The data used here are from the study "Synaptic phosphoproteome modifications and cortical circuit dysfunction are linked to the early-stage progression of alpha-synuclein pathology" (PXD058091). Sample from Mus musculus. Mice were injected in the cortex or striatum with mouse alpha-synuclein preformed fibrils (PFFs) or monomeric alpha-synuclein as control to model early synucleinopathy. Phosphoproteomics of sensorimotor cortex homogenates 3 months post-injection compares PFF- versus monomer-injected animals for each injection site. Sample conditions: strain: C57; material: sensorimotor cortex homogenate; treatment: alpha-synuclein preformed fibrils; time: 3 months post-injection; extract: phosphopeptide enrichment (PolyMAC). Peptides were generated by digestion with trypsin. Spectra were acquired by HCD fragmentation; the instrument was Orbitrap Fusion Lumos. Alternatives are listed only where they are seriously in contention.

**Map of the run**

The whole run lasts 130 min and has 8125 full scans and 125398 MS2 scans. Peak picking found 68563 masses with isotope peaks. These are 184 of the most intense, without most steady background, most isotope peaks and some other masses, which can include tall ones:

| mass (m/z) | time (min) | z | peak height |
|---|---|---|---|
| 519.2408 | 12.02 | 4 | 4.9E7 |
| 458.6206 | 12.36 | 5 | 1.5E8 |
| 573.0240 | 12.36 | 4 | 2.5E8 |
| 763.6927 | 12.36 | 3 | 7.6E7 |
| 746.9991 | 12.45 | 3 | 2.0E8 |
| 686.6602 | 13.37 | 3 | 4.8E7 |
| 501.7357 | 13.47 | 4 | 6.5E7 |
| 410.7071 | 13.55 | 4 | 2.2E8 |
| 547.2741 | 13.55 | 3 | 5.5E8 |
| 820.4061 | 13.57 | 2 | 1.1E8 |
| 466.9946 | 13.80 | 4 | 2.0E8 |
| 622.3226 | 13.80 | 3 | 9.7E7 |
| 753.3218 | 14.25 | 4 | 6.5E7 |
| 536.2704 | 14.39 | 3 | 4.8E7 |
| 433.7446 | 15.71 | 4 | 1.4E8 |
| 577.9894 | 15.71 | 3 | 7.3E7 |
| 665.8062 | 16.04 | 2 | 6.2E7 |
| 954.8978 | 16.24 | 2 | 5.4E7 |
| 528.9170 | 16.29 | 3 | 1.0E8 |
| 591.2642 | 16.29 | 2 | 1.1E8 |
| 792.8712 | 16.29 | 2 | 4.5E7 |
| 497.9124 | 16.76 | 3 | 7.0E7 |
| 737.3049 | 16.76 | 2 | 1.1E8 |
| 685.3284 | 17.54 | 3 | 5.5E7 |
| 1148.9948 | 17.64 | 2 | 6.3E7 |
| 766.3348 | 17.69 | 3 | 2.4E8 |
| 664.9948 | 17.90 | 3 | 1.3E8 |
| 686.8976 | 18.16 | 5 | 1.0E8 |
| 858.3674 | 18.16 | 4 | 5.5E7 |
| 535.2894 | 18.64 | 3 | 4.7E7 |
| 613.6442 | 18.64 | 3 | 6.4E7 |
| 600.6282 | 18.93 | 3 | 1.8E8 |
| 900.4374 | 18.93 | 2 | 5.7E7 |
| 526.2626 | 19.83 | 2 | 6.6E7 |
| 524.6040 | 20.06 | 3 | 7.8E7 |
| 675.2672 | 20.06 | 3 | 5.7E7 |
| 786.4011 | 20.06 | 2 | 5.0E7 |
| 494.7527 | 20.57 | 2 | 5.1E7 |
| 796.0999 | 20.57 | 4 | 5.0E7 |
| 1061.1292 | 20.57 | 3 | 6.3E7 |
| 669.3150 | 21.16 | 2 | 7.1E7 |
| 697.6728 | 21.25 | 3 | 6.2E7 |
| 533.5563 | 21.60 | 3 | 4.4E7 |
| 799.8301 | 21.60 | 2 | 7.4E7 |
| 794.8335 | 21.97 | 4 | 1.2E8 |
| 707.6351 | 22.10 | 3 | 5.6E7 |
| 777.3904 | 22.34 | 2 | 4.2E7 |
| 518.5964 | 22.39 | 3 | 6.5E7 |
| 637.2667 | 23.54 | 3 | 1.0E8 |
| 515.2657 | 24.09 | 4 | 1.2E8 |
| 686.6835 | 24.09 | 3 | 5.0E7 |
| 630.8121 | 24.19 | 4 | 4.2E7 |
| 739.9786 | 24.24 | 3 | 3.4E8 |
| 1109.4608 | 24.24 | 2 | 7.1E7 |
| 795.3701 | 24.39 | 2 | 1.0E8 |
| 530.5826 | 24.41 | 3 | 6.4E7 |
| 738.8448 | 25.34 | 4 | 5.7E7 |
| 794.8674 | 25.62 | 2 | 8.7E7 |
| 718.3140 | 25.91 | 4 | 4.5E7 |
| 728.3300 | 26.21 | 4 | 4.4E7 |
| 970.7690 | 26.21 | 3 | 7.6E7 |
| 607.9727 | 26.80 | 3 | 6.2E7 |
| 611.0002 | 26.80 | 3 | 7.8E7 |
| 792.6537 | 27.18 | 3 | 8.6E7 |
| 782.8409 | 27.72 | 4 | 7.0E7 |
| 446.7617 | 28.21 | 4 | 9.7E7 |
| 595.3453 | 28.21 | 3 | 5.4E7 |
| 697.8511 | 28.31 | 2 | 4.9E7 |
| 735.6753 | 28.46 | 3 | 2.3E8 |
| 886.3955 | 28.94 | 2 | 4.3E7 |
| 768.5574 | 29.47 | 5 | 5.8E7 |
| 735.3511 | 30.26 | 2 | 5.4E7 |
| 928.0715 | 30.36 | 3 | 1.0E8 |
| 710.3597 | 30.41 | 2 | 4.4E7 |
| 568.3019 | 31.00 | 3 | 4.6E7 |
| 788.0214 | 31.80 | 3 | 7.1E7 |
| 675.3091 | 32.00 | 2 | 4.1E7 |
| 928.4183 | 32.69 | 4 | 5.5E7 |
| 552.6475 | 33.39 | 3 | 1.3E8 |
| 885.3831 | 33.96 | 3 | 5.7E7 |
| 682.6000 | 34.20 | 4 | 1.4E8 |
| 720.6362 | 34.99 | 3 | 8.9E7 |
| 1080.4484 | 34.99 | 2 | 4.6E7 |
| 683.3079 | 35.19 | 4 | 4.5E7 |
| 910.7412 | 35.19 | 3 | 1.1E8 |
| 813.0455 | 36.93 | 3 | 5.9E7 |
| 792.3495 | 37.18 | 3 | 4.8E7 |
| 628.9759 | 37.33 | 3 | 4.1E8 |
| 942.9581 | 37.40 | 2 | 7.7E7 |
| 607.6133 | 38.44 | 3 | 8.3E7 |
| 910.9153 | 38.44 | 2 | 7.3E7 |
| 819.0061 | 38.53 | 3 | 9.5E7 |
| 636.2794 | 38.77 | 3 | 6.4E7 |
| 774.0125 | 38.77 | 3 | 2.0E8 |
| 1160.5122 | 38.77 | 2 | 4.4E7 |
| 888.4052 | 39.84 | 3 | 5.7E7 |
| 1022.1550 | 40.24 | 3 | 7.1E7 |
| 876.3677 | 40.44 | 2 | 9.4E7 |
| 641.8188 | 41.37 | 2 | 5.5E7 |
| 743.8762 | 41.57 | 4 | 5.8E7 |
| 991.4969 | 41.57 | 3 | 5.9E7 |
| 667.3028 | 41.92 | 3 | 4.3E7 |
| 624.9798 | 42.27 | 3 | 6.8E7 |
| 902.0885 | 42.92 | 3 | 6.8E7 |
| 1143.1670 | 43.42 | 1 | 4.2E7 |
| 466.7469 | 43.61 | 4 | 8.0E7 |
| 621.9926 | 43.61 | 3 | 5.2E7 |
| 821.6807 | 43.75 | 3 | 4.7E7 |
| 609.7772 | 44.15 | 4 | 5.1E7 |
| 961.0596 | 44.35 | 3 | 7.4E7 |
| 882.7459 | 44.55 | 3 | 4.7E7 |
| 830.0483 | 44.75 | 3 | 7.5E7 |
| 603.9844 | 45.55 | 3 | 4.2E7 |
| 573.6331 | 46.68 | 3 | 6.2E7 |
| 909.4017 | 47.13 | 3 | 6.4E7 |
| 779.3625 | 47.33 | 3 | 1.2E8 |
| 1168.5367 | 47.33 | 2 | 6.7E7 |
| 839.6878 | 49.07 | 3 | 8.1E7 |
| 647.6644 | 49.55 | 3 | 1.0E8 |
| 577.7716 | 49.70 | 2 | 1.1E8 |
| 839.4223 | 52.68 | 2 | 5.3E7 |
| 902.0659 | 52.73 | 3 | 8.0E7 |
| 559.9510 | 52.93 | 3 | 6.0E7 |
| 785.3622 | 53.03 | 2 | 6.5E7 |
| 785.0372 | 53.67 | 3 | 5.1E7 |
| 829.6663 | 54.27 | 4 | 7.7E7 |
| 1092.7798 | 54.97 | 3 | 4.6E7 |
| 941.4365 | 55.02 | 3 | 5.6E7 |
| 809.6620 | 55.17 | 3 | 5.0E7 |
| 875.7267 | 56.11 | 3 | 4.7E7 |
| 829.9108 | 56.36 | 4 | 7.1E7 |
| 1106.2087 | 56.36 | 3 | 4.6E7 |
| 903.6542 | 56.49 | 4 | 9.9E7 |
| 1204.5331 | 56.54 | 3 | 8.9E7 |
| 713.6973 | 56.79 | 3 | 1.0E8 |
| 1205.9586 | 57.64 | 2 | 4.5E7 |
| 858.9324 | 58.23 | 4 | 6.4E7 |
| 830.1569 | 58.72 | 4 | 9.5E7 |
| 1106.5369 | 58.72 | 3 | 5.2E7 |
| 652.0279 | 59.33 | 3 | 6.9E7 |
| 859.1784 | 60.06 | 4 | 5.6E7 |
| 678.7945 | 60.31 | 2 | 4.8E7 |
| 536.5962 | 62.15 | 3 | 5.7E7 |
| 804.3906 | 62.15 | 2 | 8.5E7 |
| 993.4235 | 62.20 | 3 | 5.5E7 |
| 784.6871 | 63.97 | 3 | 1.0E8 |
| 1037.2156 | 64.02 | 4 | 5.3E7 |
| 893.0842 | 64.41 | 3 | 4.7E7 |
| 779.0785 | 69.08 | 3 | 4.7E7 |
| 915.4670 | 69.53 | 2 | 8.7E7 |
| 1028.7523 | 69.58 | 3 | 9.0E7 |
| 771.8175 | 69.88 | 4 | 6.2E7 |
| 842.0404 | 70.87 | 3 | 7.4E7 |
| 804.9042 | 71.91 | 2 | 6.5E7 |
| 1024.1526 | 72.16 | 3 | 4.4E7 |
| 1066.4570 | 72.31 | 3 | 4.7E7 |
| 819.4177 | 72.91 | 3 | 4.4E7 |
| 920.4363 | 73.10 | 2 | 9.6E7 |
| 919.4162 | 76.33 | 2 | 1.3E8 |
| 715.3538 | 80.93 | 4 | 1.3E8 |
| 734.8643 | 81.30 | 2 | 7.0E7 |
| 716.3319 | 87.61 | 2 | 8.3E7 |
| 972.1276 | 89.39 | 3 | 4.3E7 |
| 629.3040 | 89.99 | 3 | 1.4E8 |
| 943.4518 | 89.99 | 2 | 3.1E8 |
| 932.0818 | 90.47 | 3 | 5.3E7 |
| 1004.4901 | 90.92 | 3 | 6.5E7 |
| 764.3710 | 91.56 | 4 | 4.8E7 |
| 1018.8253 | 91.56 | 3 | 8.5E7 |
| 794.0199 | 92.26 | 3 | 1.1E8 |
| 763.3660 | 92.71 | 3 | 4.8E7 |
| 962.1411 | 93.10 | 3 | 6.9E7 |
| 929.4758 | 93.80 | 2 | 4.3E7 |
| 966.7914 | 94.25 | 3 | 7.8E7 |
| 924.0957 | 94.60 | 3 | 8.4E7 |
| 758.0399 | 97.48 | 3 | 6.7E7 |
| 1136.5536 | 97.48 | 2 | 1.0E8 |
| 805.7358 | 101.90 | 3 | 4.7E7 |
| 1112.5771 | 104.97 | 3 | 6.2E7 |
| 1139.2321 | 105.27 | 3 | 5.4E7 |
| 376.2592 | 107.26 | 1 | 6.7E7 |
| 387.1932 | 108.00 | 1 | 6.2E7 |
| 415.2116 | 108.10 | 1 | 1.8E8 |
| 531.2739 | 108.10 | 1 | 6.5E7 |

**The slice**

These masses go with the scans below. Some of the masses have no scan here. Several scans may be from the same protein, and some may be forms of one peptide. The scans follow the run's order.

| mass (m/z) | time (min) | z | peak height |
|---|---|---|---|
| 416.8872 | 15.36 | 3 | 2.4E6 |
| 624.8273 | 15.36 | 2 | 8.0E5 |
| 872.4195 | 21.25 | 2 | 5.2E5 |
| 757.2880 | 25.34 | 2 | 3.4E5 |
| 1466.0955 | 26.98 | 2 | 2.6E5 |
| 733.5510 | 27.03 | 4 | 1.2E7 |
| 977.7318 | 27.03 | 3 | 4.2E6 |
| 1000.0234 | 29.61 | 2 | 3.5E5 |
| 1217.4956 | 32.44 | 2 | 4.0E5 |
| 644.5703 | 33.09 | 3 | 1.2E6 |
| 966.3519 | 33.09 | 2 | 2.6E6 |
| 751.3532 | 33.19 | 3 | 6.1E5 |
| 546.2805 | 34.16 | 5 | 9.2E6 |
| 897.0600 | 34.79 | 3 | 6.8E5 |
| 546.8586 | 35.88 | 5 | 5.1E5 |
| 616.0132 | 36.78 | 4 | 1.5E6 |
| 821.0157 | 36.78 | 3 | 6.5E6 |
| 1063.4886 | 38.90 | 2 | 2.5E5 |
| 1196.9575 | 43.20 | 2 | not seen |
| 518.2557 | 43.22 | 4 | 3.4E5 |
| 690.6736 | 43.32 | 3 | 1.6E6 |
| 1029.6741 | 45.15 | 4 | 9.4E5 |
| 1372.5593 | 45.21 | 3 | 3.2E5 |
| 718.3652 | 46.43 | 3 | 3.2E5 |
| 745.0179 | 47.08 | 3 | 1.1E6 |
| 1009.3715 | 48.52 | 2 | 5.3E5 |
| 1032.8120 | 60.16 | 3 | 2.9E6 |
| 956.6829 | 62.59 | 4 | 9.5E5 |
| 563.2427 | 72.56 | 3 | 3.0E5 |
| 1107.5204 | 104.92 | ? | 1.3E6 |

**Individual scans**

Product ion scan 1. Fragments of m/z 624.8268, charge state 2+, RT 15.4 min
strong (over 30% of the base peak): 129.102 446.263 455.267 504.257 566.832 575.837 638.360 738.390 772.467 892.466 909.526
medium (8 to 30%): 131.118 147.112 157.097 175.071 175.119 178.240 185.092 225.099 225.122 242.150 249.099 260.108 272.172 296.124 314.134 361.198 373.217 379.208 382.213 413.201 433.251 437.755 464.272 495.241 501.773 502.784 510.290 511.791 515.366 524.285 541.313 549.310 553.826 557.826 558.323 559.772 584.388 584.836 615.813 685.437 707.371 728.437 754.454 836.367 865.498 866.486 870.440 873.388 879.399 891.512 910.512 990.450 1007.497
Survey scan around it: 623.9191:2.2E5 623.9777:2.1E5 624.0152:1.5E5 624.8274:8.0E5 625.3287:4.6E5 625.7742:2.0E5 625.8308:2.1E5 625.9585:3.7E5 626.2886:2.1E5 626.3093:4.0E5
Fragment annotation: 147.112 is y1+, 515.366 is y4+, 870.440 is y7+, 1007.497 is y8+, 504.257 is y8++, 242.150 is b2+, 379.208 is b3+, 129.102 is y1-H2O+, 584.388 is y5-H3PO4+, 685.437 is y6-H3PO4+, 772.467 is y7-H3PO4+, 909.526 is y8-H3PO4+, 455.267 is y8-H3PO4++, 559.772 is y9-NH3++, 225.122 is b2-NH3+, 361.198 is b3-H2O+, 502.784 is b9-H3PO4++, 575.837 is precursor-H3PO4++
Rank 1: LQHSTS(ph)VLRK (strong, 85%) / LQHST(ph)SVLRK (very weak, 10%)
Positional isomers that this scan does not fully resolve.
Source protein: IQ motif and SEC7 domain-containing protein 1 (Iqsec1, Q8R0S2)

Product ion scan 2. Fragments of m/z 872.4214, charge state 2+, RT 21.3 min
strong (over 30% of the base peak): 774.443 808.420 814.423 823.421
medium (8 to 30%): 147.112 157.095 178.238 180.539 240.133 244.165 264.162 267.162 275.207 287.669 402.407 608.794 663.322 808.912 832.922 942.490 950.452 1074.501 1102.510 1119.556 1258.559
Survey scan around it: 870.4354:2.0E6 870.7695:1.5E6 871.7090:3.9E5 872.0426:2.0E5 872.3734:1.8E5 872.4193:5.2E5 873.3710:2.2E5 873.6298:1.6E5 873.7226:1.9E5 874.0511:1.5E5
Fragment annotation: 147.112 is y1+, 275.207 is y2+, 157.095 is b2+, 814.423 is b8+, 942.490 is b9+, 1102.510 is b10+, 1258.559 is b12-H3PO4+, 823.421 is precursor-H3PO4++
Rank 1: GVVRPSMSQC(cam)SS(ph)LKK (weak, 55%) / GVVRPSMSQC(cam)S(ph)SLKK (weak, 40%)
Positional isomers that this scan does not fully resolve.
Source protein: IQ motif and SEC7 domain-containing protein 1 (Iqsec1, Q8R0S2)

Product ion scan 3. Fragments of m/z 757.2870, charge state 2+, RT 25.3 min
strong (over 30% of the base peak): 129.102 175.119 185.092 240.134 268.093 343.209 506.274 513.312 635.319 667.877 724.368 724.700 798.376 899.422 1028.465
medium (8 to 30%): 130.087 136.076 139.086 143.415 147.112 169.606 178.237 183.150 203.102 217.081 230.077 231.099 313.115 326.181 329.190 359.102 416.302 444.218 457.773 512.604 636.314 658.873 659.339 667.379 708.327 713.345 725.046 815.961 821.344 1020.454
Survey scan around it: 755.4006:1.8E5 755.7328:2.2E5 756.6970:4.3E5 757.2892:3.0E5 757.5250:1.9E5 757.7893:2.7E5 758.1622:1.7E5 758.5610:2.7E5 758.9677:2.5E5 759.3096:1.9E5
Fragment annotation: 175.119 is y1+, 343.209 is y3+, 506.274 is y4+, 635.319 is y5+, 798.376 is y6+, 899.422 is y7+, 1028.465 is y8+, 326.181 is y3-NH3+, 136.076 is imm. Y
Rank 1: AS(ph)SC(cam)ETYEYPAR (moderate, 70%) / ASS(ph)C(cam)ETYEYPAR (very weak, 25%)
Positional isomers that this scan does not fully resolve.
Source protein: GRB2-associated-binding protein 2 (Gab2, Q9Z1S8)

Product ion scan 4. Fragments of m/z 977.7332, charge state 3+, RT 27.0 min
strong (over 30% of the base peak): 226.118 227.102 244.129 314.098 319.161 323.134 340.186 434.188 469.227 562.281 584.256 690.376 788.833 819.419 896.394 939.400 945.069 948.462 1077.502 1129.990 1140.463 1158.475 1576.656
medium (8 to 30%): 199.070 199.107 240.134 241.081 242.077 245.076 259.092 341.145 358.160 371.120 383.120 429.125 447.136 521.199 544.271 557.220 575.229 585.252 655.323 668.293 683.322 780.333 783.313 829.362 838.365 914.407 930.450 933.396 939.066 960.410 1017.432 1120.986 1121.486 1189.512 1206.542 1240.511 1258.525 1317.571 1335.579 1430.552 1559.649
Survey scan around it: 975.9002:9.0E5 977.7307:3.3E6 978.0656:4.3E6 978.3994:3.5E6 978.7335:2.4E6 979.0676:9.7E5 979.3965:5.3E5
Fragment annotation: 319.161 is y3+, 434.188 is y4+, 562.281 is y5+, 690.376 is y6+, 819.419 is y7+, 948.462 is y8+, 1077.502 is y9+, 1206.542 is y10+, 1335.579 is y11+, 668.293 is y11++, 447.136 is b4+, 575.229 is b5+, 914.407 is b8+, 1158.475 is b10+, 244.129 is y2-H2O+, 544.271 is y5-H2O+, 930.450 is y8-H2O+, 1189.512 is y10-NH3+, 1317.571 is y11-H2O+, 1576.656 is y14-H3PO4+, 788.833 is y14-H3PO4++, 838.365 is y15-H3PO4++, 1129.990 is y20-H3PO4++, 199.070 is b2-H2O+, 314.098 is b3-H2O+, 429.125 is b4-H2O+, 557.220 is b5-H2O+, 783.313 is b7-H2O+, 896.394 is b8-H2O+, 1140.463 is b10-H2O+, 1240.511 is b11-NH3+, 945.069 is precursor-H3PO4+++, 199.107 is PE-CO internal, 227.102 is PE internal, 241.081 is EE-H2O internal, 245.076 is ED internal, 259.092 is EE internal, 340.186 is PEI internal, 358.160 is IED internal, 469.227 is PEIE internal, 584.256 is PEIED internal, 683.322 is PEIEDV internal
Rank 1: ESDDKPEIEDVGS(ph)DEEEEEKKDGDK (very strong, 99%)
Source protein: Heat shock protein HSP 90-alpha (Hsp90aa1, P07901)

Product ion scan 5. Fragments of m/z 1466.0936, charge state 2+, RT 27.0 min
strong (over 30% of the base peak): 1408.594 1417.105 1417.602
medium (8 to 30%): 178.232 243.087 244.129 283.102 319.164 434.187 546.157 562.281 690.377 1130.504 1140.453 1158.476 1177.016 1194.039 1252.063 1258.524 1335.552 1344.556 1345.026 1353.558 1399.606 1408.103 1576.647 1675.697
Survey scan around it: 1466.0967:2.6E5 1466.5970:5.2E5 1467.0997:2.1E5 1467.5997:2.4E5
The same neutral mass as scan 4, at another charge and at about the same time. Shared peaks include scan 4's b10+, y3+, y4+, y5+ and y6+.
Fragment annotation: 319.164 is y3+, 434.187 is y4+, 562.281 is y5+, 690.377 is y6+, 1158.476 is b10+, 244.129 is y2-H2O+, 1576.647 is y14-H3PO4+, 1194.039 is y21-H3PO4++, 1140.453 is b10-H2O+, 1417.105 is precursor-H3PO4++, 1417.602 is precursor-H3PO4++ isotope
Rank 1: ESDDKPEIEDVGS(ph)DEEEEEKKDGDK (strong, 90%)
Source protein: Heat shock protein HSP 90-alpha (Hsp90aa1, P07901)

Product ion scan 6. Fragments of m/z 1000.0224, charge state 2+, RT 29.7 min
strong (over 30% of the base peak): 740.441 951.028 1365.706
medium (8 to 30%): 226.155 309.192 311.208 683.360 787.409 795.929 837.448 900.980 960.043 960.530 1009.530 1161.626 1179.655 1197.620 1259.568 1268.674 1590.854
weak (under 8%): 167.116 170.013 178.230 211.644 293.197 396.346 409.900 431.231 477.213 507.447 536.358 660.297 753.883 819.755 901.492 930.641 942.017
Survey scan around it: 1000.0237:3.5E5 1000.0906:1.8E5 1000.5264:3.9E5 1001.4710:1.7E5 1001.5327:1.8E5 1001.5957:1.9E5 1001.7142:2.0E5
Fragment annotation: 431.231 is y3+, 740.441 is y6+, 1009.530 is y9+, 1197.620 is y11+, 1268.674 is y12+, 1365.706 is y13+, 683.360 is y13++, 1590.854 is y15+, 795.929 is y15++, 837.448 is y7-H2O+, 787.409 is y15-NH3++, 311.208 is b3-H3PO4+, 536.358 is b5-H3PO4+, 1161.626 is b12-H3PO4+, 951.028 is precursor-H3PO4++, 226.155 is PK internal
Rank 1: KVT(ph)PKPASTGPDPLVQQR (strong, 90%)
Source protein: Cyclin-dependent kinase 5 activator 2 (Cdk5r2, O35926)

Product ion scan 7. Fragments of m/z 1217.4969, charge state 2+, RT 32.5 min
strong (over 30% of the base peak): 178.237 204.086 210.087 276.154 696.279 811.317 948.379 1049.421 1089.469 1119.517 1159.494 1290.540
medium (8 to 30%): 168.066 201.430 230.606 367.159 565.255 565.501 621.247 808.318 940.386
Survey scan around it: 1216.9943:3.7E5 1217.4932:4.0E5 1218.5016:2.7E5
Fragment annotation: 276.154 is y2+, 565.255 is y5+, 696.279 is y6+, 811.317 is y7+, 948.379 is y8+, 1049.421 is y9+, 1290.540 is y11+, 940.386 is y17++, 1089.469 is y20-NH3++
Rank 1: AS(ph)SIDSASNTELQTHDMSSDEK selected as M+1 (very weak, 35%) / ASS(ph)IDSASNTELQTHDMSSDEK selected as M+1 (very weak, 35%) / ASSIDS(ph)ASNTELQTHDMSSDEK selected as M+1 (very weak, 10%) / ASSIDSAS(ph)NTELQTHDMSSDEK selected as M+1 (very weak, 10%)
Positional isomers that this scan does not fully resolve.
Source protein: Lipopolysaccharide-responsive and beige-like anchor protein (Lrba, Q9ESE1)

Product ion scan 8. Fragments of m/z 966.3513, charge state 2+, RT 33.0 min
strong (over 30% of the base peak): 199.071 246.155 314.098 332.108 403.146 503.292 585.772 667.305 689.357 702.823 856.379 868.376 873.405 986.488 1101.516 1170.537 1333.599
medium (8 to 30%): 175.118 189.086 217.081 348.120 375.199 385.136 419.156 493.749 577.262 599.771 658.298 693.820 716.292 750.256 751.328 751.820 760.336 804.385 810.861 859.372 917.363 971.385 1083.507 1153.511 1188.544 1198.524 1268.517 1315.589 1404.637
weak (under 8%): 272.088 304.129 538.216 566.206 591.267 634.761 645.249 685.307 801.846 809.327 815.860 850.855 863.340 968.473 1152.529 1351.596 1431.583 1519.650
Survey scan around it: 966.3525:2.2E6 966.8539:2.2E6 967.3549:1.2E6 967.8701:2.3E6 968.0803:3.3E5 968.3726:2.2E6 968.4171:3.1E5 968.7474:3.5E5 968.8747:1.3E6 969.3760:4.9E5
Fragment annotation: 175.118 is y1+, 246.155 is y2+, 375.199 is y3+, 503.292 is y4+, 689.357 is y6+, 804.385 is y7+, 971.385 is y8+, 217.081 is b2+, 332.108 is b3+, 403.146 is b4+, 566.206 is b5+, 873.405 is y8-H3PO4+, 986.488 is y9-H3PO4+, 493.749 is y9-H3PO4++, 1101.516 is y10-H3PO4+, 1268.517 is y11-H3PO4+, 634.761 is y11-H3PO4++, 1431.583 is y12-H3PO4+, 716.292 is y12-H3PO4++, 809.327 is y14-H3PO4++, 199.071 is b2-H2O+, 314.098 is b3-H2O+, 385.136 is b4-H2O+, 750.256 is b7-H3PO4+, 863.340 is b8-H3PO4+, 189.086 is a2+, 538.216 is a5+, 917.363 is precursor-H3PO4++
Rank 1: DTDAYS(ph)DLS(ph)DGEKEAR (very strong, 99%)
Source protein: Protein FAM131B (Fam131b, Q3TY60)

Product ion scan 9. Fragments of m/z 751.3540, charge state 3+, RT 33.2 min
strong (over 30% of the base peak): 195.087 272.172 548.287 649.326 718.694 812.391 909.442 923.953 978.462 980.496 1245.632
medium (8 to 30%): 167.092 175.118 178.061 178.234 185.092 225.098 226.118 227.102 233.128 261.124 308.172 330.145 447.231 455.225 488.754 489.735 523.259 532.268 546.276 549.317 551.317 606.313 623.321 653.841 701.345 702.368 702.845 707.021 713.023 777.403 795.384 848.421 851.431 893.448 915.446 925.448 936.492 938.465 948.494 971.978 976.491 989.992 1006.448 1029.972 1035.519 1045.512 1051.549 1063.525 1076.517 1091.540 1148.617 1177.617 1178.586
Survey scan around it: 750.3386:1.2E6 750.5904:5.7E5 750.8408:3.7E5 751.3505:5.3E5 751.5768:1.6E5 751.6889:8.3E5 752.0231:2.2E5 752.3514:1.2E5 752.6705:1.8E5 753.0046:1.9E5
Fragment annotation: 175.118 is y1+, 447.231 is y4+, 548.287 is y5+, 649.326 is y6+, 812.391 is y7+, 909.442 is y8+, 455.225 is y8++, 195.087 is b2+, 308.172 is b3+, 777.403 is b7+, 976.491 is b9+, 488.754 is b9++, 1063.525 is b10+, 532.268 is b10++, 978.462 is y9-H3PO4+, 489.735 is y9-H3PO4++, 1091.540 is y10-H3PO4+, 546.276 is y10-H3PO4++, 1178.586 is y11-H3PO4+, 923.953 is y17-H3PO4++, 980.496 is y18-H3PO4++, 1045.512 is b10-H2O+, 523.259 is b10-H2O++, 1245.632 is b12-H3PO4+, 623.321 is b12-H3PO4++, 167.092 is a2+, 718.694 is precursor-H3PO4+++, 227.102 is PE internal, 233.128 is PY-CO internal, 261.124 is PY internal
Rank 1: GHLSRPEAQSLS(ph)PYTTSANR (very strong, 99%)
Source protein: Metastasis-associated protein MTA2 (Mta2, Q9R190)

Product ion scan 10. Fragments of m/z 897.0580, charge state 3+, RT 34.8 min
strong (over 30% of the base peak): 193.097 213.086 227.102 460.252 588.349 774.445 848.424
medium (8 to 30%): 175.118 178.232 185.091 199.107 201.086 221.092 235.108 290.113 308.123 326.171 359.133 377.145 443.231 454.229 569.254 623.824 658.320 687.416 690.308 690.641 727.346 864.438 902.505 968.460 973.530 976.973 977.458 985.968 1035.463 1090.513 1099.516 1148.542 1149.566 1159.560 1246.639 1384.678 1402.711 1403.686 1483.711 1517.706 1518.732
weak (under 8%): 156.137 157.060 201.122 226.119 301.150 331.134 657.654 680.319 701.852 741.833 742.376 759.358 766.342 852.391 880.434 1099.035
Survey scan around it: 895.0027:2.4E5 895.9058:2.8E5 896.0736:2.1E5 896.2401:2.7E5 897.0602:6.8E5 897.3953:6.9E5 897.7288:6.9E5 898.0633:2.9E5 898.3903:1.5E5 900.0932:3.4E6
Fragment annotation: 175.118 is y1+, 460.252 is y4+, 588.349 is y5+, 687.416 is y6+, 774.445 is y7+, 902.505 is y8+, 973.530 is y9+, 1246.639 is y12+, 623.824 is y12++, 221.092 is b2+, 308.123 is b3+, 443.231 is y4-NH3+, 1402.711 is y14-H3PO4+, 701.852 is y14-H3PO4++, 741.833 is y14-H2O++, 1517.706 is y15-H3PO4+, 759.358 is y15-H3PO4++, 985.968 is y19-H3PO4++, 1099.035 is y21-H3PO4++, 290.113 is b3-H2O+, 377.145 is b4-H2O+, 193.097 is a2+, 185.091 is SP internal, 199.107 is PE-CO internal, 201.086 is EA internal, 213.086 is PD internal, 227.102 is PE internal, 326.171 is PDI internal, 454.229 is PDIQ internal, 569.254 is PDIQD internal
Rank 1: GYSSPEPDIQDSS(ph)GSEAQSVKPSTR (weak, 60%) / GYSSPEPDIQDS(ph)SGSEAQSVKPSTR (very weak, 35%)
Positional isomers that this scan does not fully resolve.
Source protein: Oxysterol-binding protein-related protein 8 (Osbpl8, B9EJ86)

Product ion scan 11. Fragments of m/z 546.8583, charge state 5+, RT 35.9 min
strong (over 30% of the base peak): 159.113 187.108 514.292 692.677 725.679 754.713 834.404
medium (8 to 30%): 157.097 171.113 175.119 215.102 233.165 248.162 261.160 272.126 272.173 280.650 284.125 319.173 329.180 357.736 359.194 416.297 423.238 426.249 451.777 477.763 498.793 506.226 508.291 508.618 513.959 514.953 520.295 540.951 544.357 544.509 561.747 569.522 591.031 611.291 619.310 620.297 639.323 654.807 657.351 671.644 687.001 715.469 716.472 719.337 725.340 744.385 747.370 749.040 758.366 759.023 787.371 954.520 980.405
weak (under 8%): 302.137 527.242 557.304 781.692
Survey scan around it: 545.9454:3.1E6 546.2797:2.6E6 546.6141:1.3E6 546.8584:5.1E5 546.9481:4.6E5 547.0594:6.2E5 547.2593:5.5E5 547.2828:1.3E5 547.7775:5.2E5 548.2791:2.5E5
Fragment annotation: 175.119 is y1+, 423.238 is y3+, 280.650 is y4++, 657.351 is y5+, 329.180 is y5++, 744.385 is y6+, 954.520 is y8+, 477.763 is y8++, 725.340 is y18+++, 758.366 is y19+++, 787.371 is y20+++, 157.097 is b2+, 272.126 is b3+, 557.304 is b6+, 284.125 is DVS-H2O internal, 302.137 is DVS internal, 725.679 is y18+++ isotope
Rank 1: GVDVSVGSQHEDRKDS(ph)PISPHFTR (weak, 60%) / GVDVSVGS(ph)QHEDRKDSPISPHFTR (very weak, 15%) / GVDVS(ph)VGSQHEDRKDSPISPHFTR (very weak, 15%)
Positional isomers that this scan does not fully resolve.
Source protein: Lipopolysaccharide-responsive and beige-like anchor protein (Lrba, Q9ESE1)
Likely co-fragmented peptide: FLSQIESDR, charge 2, m/z 547.78; its peaks: 261.160 is b2+, 506.226 is y4+, 619.310 is y5+, 747.370 is y6+, 834.404 is y7+

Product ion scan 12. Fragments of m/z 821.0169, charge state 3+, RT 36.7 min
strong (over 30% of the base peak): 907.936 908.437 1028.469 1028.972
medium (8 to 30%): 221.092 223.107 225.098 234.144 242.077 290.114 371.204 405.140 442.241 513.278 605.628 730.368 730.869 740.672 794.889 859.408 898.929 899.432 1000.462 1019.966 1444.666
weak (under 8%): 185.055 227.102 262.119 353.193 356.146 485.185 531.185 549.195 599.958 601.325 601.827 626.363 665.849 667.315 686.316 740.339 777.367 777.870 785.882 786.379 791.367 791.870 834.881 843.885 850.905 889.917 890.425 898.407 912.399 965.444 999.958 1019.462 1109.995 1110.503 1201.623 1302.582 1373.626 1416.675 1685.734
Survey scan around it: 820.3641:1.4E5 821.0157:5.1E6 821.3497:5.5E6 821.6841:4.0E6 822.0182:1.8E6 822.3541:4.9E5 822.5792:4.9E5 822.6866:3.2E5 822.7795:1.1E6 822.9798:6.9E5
Fragment annotation: 234.144 is y2+, 371.204 is y3+, 442.241 is y4+, 513.278 is y5+, 626.363 is y6+, 601.325 is y10++, 665.849 is y11++, 730.368 is y12++, 794.889 is y13++, 859.408 is y14++, 907.936 is y15++, 965.444 is y16++, 353.193 is y3-H2O+, 785.882 is y13-H2O++, 786.379 is y13-NH3++, 850.905 is y14-NH3++, 898.929 is y15-H2O++, 899.432 is y15-NH3++, 999.958 is y17-H3PO4++, 1028.469 is y18-H3PO4++, 1109.995 is y19-H3PO4++, 290.114 is b3-H2O+, 549.195 is b6-H3PO4+, 221.092 is YG internal, 225.098 is HS internal, 227.102 is PE internal, 356.146 is PEE internal, 485.185 is PEEE internal, 601.827 is y10++ isotope, 730.869 is y12++ isotope, 908.437 is y15++ isotope, 1000.462 is y17-H3PO4++ isotope, 1028.972 is y18-H3PO4++ isotope, 1110.503 is y19-H3PO4++ isotope
Rank 1: GSYGS(ph)DPEEEEYRQQLAAHSK (very strong, 99%)
Source protein: Tight junction protein 2 (Tjp2, Q9Z0U1)

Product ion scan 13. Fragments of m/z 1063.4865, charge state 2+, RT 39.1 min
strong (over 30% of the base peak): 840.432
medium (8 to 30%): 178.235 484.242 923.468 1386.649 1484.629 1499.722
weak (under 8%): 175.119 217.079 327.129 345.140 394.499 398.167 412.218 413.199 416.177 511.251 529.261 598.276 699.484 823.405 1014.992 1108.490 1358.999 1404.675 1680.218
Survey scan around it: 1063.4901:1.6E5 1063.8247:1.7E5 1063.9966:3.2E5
Fragment annotation: 175.119 is y1+, 840.432 is y7+, 1484.629 is y13+, 345.140 is b4+, 416.177 is b5+, 529.261 is b6+, 823.405 is y7-NH3+, 923.468 is y8-H3PO4+, 1386.649 is y13-H3PO4+, 327.129 is b4-H2O+, 398.167 is b5-H2O+, 511.251 is b6-H2O+, 217.079 is TD internal
Rank 1: AGTDALLSTSTST(ph)PPQQNTR (moderate, 70%) / AGTDALLSTSTS(ph)TPPQQNTR (very weak, 5%)
Positional isomers that this scan does not fully resolve.
Source protein: Tau-tubulin kinase 1 (Ttbk1, Q6PCN3), if the peptide is right

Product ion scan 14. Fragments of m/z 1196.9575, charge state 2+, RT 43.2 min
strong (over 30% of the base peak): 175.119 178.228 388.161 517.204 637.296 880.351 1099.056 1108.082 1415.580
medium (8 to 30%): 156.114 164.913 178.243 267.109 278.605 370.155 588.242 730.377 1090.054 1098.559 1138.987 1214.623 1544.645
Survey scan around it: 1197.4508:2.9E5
Fragment annotation: 175.119 is y1+, 637.296 is y5+, 388.161 is b3+, 517.204 is b4+, 588.242 is b5+, 880.351 is b7+, 1415.580 is y13-H3PO4+, 1544.645 is y14-H3PO4+, 370.155 is b3-H2O+, 267.109 is HE internal
Rank 1: SYHEAYEPDYGGGYS(ph)PSYDR (strong, 90%)
Source protein: Tight junction protein 2 (Tjp2, Q9Z0U1)

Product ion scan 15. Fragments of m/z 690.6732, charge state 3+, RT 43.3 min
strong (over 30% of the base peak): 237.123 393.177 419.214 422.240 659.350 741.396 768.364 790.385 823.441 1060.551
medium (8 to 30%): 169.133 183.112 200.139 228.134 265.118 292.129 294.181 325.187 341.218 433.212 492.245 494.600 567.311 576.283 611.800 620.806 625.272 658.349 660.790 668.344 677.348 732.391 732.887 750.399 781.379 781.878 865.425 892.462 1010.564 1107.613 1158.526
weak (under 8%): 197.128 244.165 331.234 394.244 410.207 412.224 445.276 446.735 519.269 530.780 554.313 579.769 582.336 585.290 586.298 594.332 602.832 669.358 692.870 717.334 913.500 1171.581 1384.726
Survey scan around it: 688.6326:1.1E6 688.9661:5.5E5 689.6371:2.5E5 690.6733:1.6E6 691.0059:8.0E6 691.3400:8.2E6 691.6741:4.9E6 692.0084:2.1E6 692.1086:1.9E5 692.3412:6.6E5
Fragment annotation: 244.165 is y2+, 341.218 is y3+, 567.311 is y5+, 913.500 is y8+, 1010.564 is y9+, 1107.613 is y10+, 554.313 is y10++, 602.832 is y11++, 594.332 is y11-NH3++, 768.364 is b7-H3PO4+, 865.425 is b8-H3PO4+, 433.212 is b8-H3PO4++
Rank 1: DQLRDAS(ph)PPPAFKPEPPK (strong, 90%)
Source protein: Tight junction protein 2 (Tjp2, Q9Z0U1)

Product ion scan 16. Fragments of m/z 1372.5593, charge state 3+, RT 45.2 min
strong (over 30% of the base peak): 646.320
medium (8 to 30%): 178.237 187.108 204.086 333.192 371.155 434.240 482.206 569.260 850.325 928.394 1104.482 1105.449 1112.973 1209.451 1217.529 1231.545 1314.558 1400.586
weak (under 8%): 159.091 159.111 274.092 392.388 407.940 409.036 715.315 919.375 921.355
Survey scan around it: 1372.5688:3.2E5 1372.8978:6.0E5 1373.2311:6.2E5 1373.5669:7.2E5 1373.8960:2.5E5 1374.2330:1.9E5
Fragment annotation: 333.192 is y2+, 434.240 is y3+, 646.320 is y5+, 1112.973 is y20++, 1314.558 is y24++, 187.108 is b2+, 919.375 is y16-NH3++, 371.155 is b4-H3PO4+, 569.260 is b6-H3PO4+, 159.111 is a2+, 159.091 is imm. W
Rank 1: SVS(ph)DPTSC(cam)TSSEAVSTSQPAMAAC(cam)QHQHSSTGDPDTWK (very weak, 15%) / SVSDPTSC(cam)TSS(ph)EAVSTSQPAMAAC(cam)QHQHSSTGDPDTWK (very weak, 10%) / SVSDPTSC(cam)TS(ph)SEAVSTSQPAMAAC(cam)QHQHSSTGDPDTWK (very weak, 10%) / SVSDPTS(ph)C(cam)TSSEAVSTSQPAMAAC(cam)QHQHSSTGDPDTWK (very weak, 10%)
Positional isomers that this scan does not fully resolve.
Source protein: Protein ENTREP2 (Entrep2, Q6A044), if the peptide is right

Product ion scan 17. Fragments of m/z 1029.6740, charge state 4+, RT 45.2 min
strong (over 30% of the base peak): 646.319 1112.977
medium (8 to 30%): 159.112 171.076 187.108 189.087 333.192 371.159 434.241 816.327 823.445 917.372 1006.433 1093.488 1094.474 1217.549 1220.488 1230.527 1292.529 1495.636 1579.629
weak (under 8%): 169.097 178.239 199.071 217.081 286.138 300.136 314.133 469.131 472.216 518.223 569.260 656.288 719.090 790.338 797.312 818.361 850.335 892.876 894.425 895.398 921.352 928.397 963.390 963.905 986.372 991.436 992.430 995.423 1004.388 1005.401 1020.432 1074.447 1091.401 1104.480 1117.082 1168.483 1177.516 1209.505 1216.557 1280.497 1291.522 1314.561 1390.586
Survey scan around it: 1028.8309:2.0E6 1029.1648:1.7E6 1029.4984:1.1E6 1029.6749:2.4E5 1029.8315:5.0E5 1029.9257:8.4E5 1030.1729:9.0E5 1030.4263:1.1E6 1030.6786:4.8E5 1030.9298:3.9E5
Fragment annotation: 333.192 is y2+, 434.241 is y3+, 646.319 is y5+, 818.361 is y7+, 1006.433 is y9+, 1093.488 is y10+, 1230.527 is y11+, 1495.636 is y13+, 1112.977 is y20++, 1314.561 is y24++, 187.108 is b2+, 469.131 is b4+, 1020.432 is y18-NH3++, 1104.480 is y20-NH3++, 1168.483 is y21-NH3++, 169.097 is b2-H2O+, 371.159 is b4-H3PO4+, 569.260 is b6-H3PO4+, 656.288 is b7-H3PO4+, 816.327 is b8-H3PO4+, 917.372 is b9-H3PO4+, 1004.388 is b10-H3PO4+, 1220.488 is b12-H3PO4+, 1291.522 is b13-H3PO4+, 1390.586 is b14-H3PO4+, 159.112 is a2+, 171.076 is TS-H2O internal, 189.087 is TS internal, 199.071 is SE-H2O internal, 217.081 is SE internal, 286.138 is PTS internal, 300.136 is PAM internal, 314.133 is DPT internal, 1292.529 is b13-H3PO4+ isotope
Rank 1: SVS(ph)DPTSC(cam)TSSEAVSTSQPAMAAC(cam)QHQHSSTGDPDTWK (weak, 50%) / S(ph)VSDPTSC(cam)TSSEAVSTSQPAMAAC(cam)QHQHSSTGDPDTWK (very weak, 25%) / SVSDPTS(ph)C(cam)TSSEAVSTSQPAMAAC(cam)QHQHSSTGDPDTWK (very weak, 5%)
Positional isomers that this scan does not fully resolve.
Source protein: Protein ENTREP2 (Entrep2, Q6A044)

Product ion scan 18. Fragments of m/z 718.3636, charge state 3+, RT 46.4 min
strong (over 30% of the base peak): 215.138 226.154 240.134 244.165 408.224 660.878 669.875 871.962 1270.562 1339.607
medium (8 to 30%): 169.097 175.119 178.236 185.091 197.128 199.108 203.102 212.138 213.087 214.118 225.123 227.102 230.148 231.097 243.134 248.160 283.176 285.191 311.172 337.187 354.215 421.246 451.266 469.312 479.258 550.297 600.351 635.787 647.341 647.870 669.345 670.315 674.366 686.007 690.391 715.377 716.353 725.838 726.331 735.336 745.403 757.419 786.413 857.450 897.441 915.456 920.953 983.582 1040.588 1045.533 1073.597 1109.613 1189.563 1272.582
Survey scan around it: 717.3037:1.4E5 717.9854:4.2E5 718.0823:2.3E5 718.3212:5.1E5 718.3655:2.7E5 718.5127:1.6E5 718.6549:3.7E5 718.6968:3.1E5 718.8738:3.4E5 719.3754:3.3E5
Fragment annotation: 175.119 is y1+, 757.419 is y7+, 647.341 is y12++, 745.403 is y14++, 920.953 is y17++, 214.118 is b3+, 354.215 is y3-NH3+, 871.962 is y17-H3PO4++, 479.258 is b6-H2O+
Rank 1: GVGVPSS(ph)PVRAPPDSPTTPVR (moderate, 70%) / GVGVPS(ph)SPVRAPPDSPTTPVR (very weak, 20%)
Positional isomers that this scan does not fully resolve.
Source protein: Tau-tubulin kinase 1 (Ttbk1, Q6PCN3)

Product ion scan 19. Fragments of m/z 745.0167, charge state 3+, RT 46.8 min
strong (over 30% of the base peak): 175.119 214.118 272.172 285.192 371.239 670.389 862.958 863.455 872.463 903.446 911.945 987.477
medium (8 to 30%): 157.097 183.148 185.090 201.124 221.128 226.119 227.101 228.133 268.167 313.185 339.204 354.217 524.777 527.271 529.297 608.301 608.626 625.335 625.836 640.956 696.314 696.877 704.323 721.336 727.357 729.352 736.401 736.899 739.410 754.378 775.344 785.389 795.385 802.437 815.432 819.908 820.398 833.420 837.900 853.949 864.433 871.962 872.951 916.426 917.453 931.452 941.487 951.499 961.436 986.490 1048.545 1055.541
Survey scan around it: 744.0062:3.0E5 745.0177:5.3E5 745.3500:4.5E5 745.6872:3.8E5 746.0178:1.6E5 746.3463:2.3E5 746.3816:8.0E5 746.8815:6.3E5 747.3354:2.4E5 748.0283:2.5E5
Fragment annotation: 175.119 is y1+, 371.239 is y3+, 670.389 is y6+, 785.389 is y14++, 157.097 is b2+, 214.118 is b3+, 313.185 is b4+, 228.133 is y4-NH3++, 739.410 is y7-H3PO4+, 1048.545 is y10-H3PO4+, 524.777 is y10-H3PO4++, 736.401 is y14-H3PO4++, 819.908 is y15-H3PO4++, 911.945 is y17-H3PO4++, 285.192 is a4+, 736.899 is y14-H3PO4++ isotope
Rank 1: GVGVPSS(ph)PVRAPPDS(ph)PTTPVR (strong, 95%)
Source protein: Tau-tubulin kinase 1 (Ttbk1, Q6PCN3)

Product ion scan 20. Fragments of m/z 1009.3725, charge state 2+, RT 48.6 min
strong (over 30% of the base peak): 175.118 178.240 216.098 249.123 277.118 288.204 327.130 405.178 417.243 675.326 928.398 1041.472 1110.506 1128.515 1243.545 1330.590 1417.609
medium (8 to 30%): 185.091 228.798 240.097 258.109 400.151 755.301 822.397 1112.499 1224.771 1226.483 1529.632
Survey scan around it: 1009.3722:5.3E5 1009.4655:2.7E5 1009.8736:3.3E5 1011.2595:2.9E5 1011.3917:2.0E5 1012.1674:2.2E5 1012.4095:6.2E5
Fragment annotation: 175.118 is y1+, 288.204 is y2+, 417.243 is y3+, 675.326 is y5+, 277.118 is b2+, 405.178 is b3+, 1226.483 is y10-H3PO4+, 249.123 is a2+
Rank 1: FEQSSDS(ph)IS(ph)SDEEELR (very weak, 35%) / FEQSSDS(ph)ISS(ph)DEEELR (very weak, 25%) / FEQSSDSIS(ph)S(ph)DEEELR (very weak, 20%)
Positional isomers that this scan does not fully resolve.
Source protein: RUN domain-containing protein 3B (Rundc3b, D3YUQ5)

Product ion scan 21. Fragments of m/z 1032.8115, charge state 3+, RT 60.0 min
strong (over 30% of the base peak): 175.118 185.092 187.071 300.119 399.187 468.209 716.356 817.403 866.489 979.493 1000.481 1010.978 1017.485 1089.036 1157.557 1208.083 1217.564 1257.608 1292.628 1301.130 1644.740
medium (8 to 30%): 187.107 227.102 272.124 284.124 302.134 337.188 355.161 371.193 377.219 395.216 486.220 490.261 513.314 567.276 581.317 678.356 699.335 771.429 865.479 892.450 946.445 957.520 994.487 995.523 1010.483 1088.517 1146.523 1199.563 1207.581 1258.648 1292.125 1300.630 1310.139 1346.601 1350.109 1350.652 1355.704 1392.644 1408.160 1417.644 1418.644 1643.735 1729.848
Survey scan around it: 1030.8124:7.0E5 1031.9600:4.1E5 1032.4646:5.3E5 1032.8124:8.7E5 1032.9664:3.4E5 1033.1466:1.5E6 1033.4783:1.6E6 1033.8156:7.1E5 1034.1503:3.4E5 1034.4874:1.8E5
Fragment annotation: 175.118 is y1+, 490.261 is y4+, 716.356 is y6+, 817.403 is y7+, 946.445 is y8+, 1017.485 is y9+, 1146.523 is y10+, 1217.564 is y11+, 1346.601 is y12+, 1417.644 is y13+, 1643.735 is y15+, 185.092 is b2+, 300.119 is b3+, 399.187 is b4+, 486.220 is b5+, 979.493 is b9+, 699.335 is y6-NH3+, 1010.483 is y19-H3PO4++, 1088.517 is y20-H3PO4++, 1207.581 is y22-H3PO4++, 1300.630 is y24-H3PO4++, 468.209 is b5-H2O+, 567.276 is b6-H2O+, 1355.704 is b13-H3PO4+, 678.356 is b13-H3PO4++, 272.124 is a3+, 371.193 is a4+, 187.071 is AD internal, 187.107 is VS internal, 227.102 is PE internal, 284.124 is DVS-H2O internal, 302.134 is DVS internal, 395.216 is THR internal, 1010.978 is y19-H3PO4++ isotope, 1418.644 is y13+ isotope, 1644.740 is y15+ isotope
Rank 1: (ac)-AADVSVTHRPPLS(ph)PEAEAEAETPETVDR (very strong, 99%)
Source protein: Ribonucleoprotein PTB-binding 1 (Raver1, Q9CW46)

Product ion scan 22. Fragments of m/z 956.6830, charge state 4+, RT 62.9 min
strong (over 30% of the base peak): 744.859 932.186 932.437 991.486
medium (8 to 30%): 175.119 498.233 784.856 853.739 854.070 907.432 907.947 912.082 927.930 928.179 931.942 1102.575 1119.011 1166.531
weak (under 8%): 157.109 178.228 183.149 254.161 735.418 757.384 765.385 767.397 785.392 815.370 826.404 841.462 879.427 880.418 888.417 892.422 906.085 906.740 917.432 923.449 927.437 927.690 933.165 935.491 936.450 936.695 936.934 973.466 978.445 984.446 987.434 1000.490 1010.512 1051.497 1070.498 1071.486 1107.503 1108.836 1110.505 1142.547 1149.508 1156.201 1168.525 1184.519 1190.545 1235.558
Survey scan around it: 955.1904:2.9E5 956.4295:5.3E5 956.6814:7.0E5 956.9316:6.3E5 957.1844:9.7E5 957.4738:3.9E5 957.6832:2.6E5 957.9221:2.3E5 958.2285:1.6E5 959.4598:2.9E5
Fragment annotation: 175.119 is y1+, 765.385 is y7+, 991.486 is y9+, 1235.558 is y11+, 744.859 is y13++, 254.161 is b2+, 1051.497 is b9+, 1166.531 is b10+, 984.446 is b17++, 157.109 is y1-H2O+, 879.427 is y16-H3PO4++, 1000.490 is y18-H3PO4++, 1149.508 is b10-NH3+, 1119.011 is b20-H3PO4++, 931.942 is precursor-H3PO4++++, 498.233 is PRED internal, 932.186 is precursor-H3PO4++++ isotope, 932.437 is precursor-H3PO4++++ 2nd isotope
Rank 1: RPLAPEEEEDAGC(cam)RDLESLS(ph)PREDPEMSTALSR selected as M+1 (strong, 85%)
Source protein: Protein FAM131B (Fam131b, Q3TY60)

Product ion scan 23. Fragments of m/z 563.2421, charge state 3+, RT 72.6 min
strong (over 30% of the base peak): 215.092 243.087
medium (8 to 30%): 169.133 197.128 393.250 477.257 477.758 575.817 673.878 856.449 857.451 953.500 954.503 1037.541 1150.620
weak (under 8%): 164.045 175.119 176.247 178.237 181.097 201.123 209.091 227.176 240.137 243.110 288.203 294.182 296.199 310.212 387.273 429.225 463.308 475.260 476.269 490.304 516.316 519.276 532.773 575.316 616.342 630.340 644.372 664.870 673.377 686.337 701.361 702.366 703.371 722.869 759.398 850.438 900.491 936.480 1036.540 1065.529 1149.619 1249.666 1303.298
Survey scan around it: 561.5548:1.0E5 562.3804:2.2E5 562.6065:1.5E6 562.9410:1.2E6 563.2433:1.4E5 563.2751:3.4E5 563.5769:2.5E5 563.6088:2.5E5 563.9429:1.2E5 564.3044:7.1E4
Fragment annotation: 175.119 is y1+, 288.203 is y2+, 387.273 is y3+, 616.342 is y5+, 703.371 is y6+, 850.438 is y7+, 686.337 is y6-NH3+
Rank 1: NSWDS(ph)PAFSNDVIR (moderate, 80%) / NS(ph)WDSPAFSNDVIR (very weak, 10%)
Positional isomers that this scan does not fully resolve.
Source protein: IQ motif and SEC7 domain-containing protein 1 (Iqsec1, Q8R0S2)

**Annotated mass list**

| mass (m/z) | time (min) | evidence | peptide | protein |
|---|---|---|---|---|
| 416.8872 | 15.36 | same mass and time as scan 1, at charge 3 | LQHSTS(ph)VLRK (site uncertain) | Iqsec1 |
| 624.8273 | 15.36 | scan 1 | LQHSTS(ph)VLRK (site uncertain) | Iqsec1 |
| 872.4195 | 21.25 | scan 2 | GVVRPSMSQC(cam)SS(ph)LKK (site uncertain) | Iqsec1 |
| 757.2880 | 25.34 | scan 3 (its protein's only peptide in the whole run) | AS(ph)SC(cam)ETYEYPAR (site uncertain) | Gab2 (rests on one peptide) |
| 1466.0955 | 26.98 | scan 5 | ESDDKPEIEDVGS(ph)DEEEEEKKDGDK | Hsp90aa1 |
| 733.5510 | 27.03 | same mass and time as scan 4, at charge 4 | ESDDKPEIEDVGS(ph)DEEEEEKKDGDK | Hsp90aa1 |
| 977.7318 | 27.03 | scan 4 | ESDDKPEIEDVGS(ph)DEEEEEKKDGDK | Hsp90aa1 |
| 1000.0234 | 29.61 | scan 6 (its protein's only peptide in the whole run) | KVT(ph)PKPASTGPDPLVQQR | Cdk5r2 (rests on one peptide) |
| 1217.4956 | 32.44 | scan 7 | AS(ph)SIDSASNTELQTHDMSSDEK selected as M+1 (site uncertain) | Lrba |
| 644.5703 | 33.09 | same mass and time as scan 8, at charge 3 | DTDAYS(ph)DLS(ph)DGEKEAR | Fam131b |
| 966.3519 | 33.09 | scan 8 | DTDAYS(ph)DLS(ph)DGEKEAR | Fam131b |
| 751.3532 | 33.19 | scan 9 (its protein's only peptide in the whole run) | GHLSRPEAQSLS(ph)PYTTSANR | Mta2 (rests on one peptide) |
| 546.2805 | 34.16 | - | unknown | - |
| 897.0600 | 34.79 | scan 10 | GYSSPEPDIQDSS(ph)GSEAQSVKPSTR (site uncertain) | Osbpl8 |
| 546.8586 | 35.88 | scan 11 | GVDVSVGSQHEDRKDS(ph)PISPHFTR (site uncertain) | Lrba |
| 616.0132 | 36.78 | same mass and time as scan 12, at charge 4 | GSYGS(ph)DPEEEEYRQQLAAHSK | Tjp2 |
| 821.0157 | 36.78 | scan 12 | GSYGS(ph)DPEEEEYRQQLAAHSK | Tjp2 |
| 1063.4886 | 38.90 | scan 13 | AGTDALLSTSTST(ph)PPQQNTR (uncertain) | Ttbk1, if the peptide is right |
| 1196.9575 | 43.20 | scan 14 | SYHEAYEPDYGGGYS(ph)PSYDR | Tjp2 |
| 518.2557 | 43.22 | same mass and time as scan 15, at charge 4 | DQLRDAS(ph)PPPAFKPEPPK | Tjp2 |
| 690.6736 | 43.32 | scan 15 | DQLRDAS(ph)PPPAFKPEPPK | Tjp2 |
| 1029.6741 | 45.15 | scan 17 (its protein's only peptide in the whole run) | SVS(ph)DPTSC(cam)TSSEAVSTSQPAMAAC(cam)QHQHSSTGDPDTWK (site uncertain) | Entrep2 (rests on one peptide) |
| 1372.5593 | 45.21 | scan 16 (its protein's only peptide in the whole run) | SVS(ph)DPTSC(cam)TSSEAVSTSQPAMAAC(cam)QHQHSSTGDPDTWK (only a guess) | Entrep2, if the peptide is right (rests on one peptide) |
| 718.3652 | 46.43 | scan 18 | GVGVPSS(ph)PVRAPPDSPTTPVR (site uncertain) | Ttbk1 |
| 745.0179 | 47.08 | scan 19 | GVGVPSS(ph)PVRAPPDS(ph)PTTPVR | Ttbk1 |
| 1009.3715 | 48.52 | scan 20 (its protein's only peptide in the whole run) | FEQSSDS(ph)IS(ph)SDEEELR (site uncertain) | Rundc3b (rests on one peptide) |
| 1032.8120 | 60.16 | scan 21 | (ac)-AADVSVTHRPPLS(ph)PEAEAEAETPETVDR | Raver1 |
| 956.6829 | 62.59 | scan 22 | RPLAPEEEEDAGC(cam)RDLESLS(ph)PREDPEMSTALSR selected as M+1 | Fam131b |
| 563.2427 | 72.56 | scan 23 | NSWDS(ph)PAFSNDVIR (site uncertain) | Iqsec1 |
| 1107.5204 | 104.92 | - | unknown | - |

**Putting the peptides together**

- Scans 1, 2 and 23: 3 peptides of IQ motif and SEC7 domain-containing protein 1 (Iqsec1, Q8R0S2). These scans cover residues 83-92, 509-522 and 879-893 of its 961 residues.
- Scans 7 and 11: 2 peptides of Lipopolysaccharide-responsive and beige-like anchor protein (Lrba, Q9ESE1). These scans cover residues 964-987 and 998-1019 of its 2856 residues.
- Scans 8 and 22: 2 peptides of Protein FAM131B (Fam131b, Q3TY60). These scans cover residues 109-124 and 278-310 of its 332 residues.
- Scans 12, 14 and 15: 3 peptides of Tight junction protein 2 (Tjp2, Q9Z0U1). These scans cover residues 225-244, 962-979 and 1132-1152 of its 1167 residues.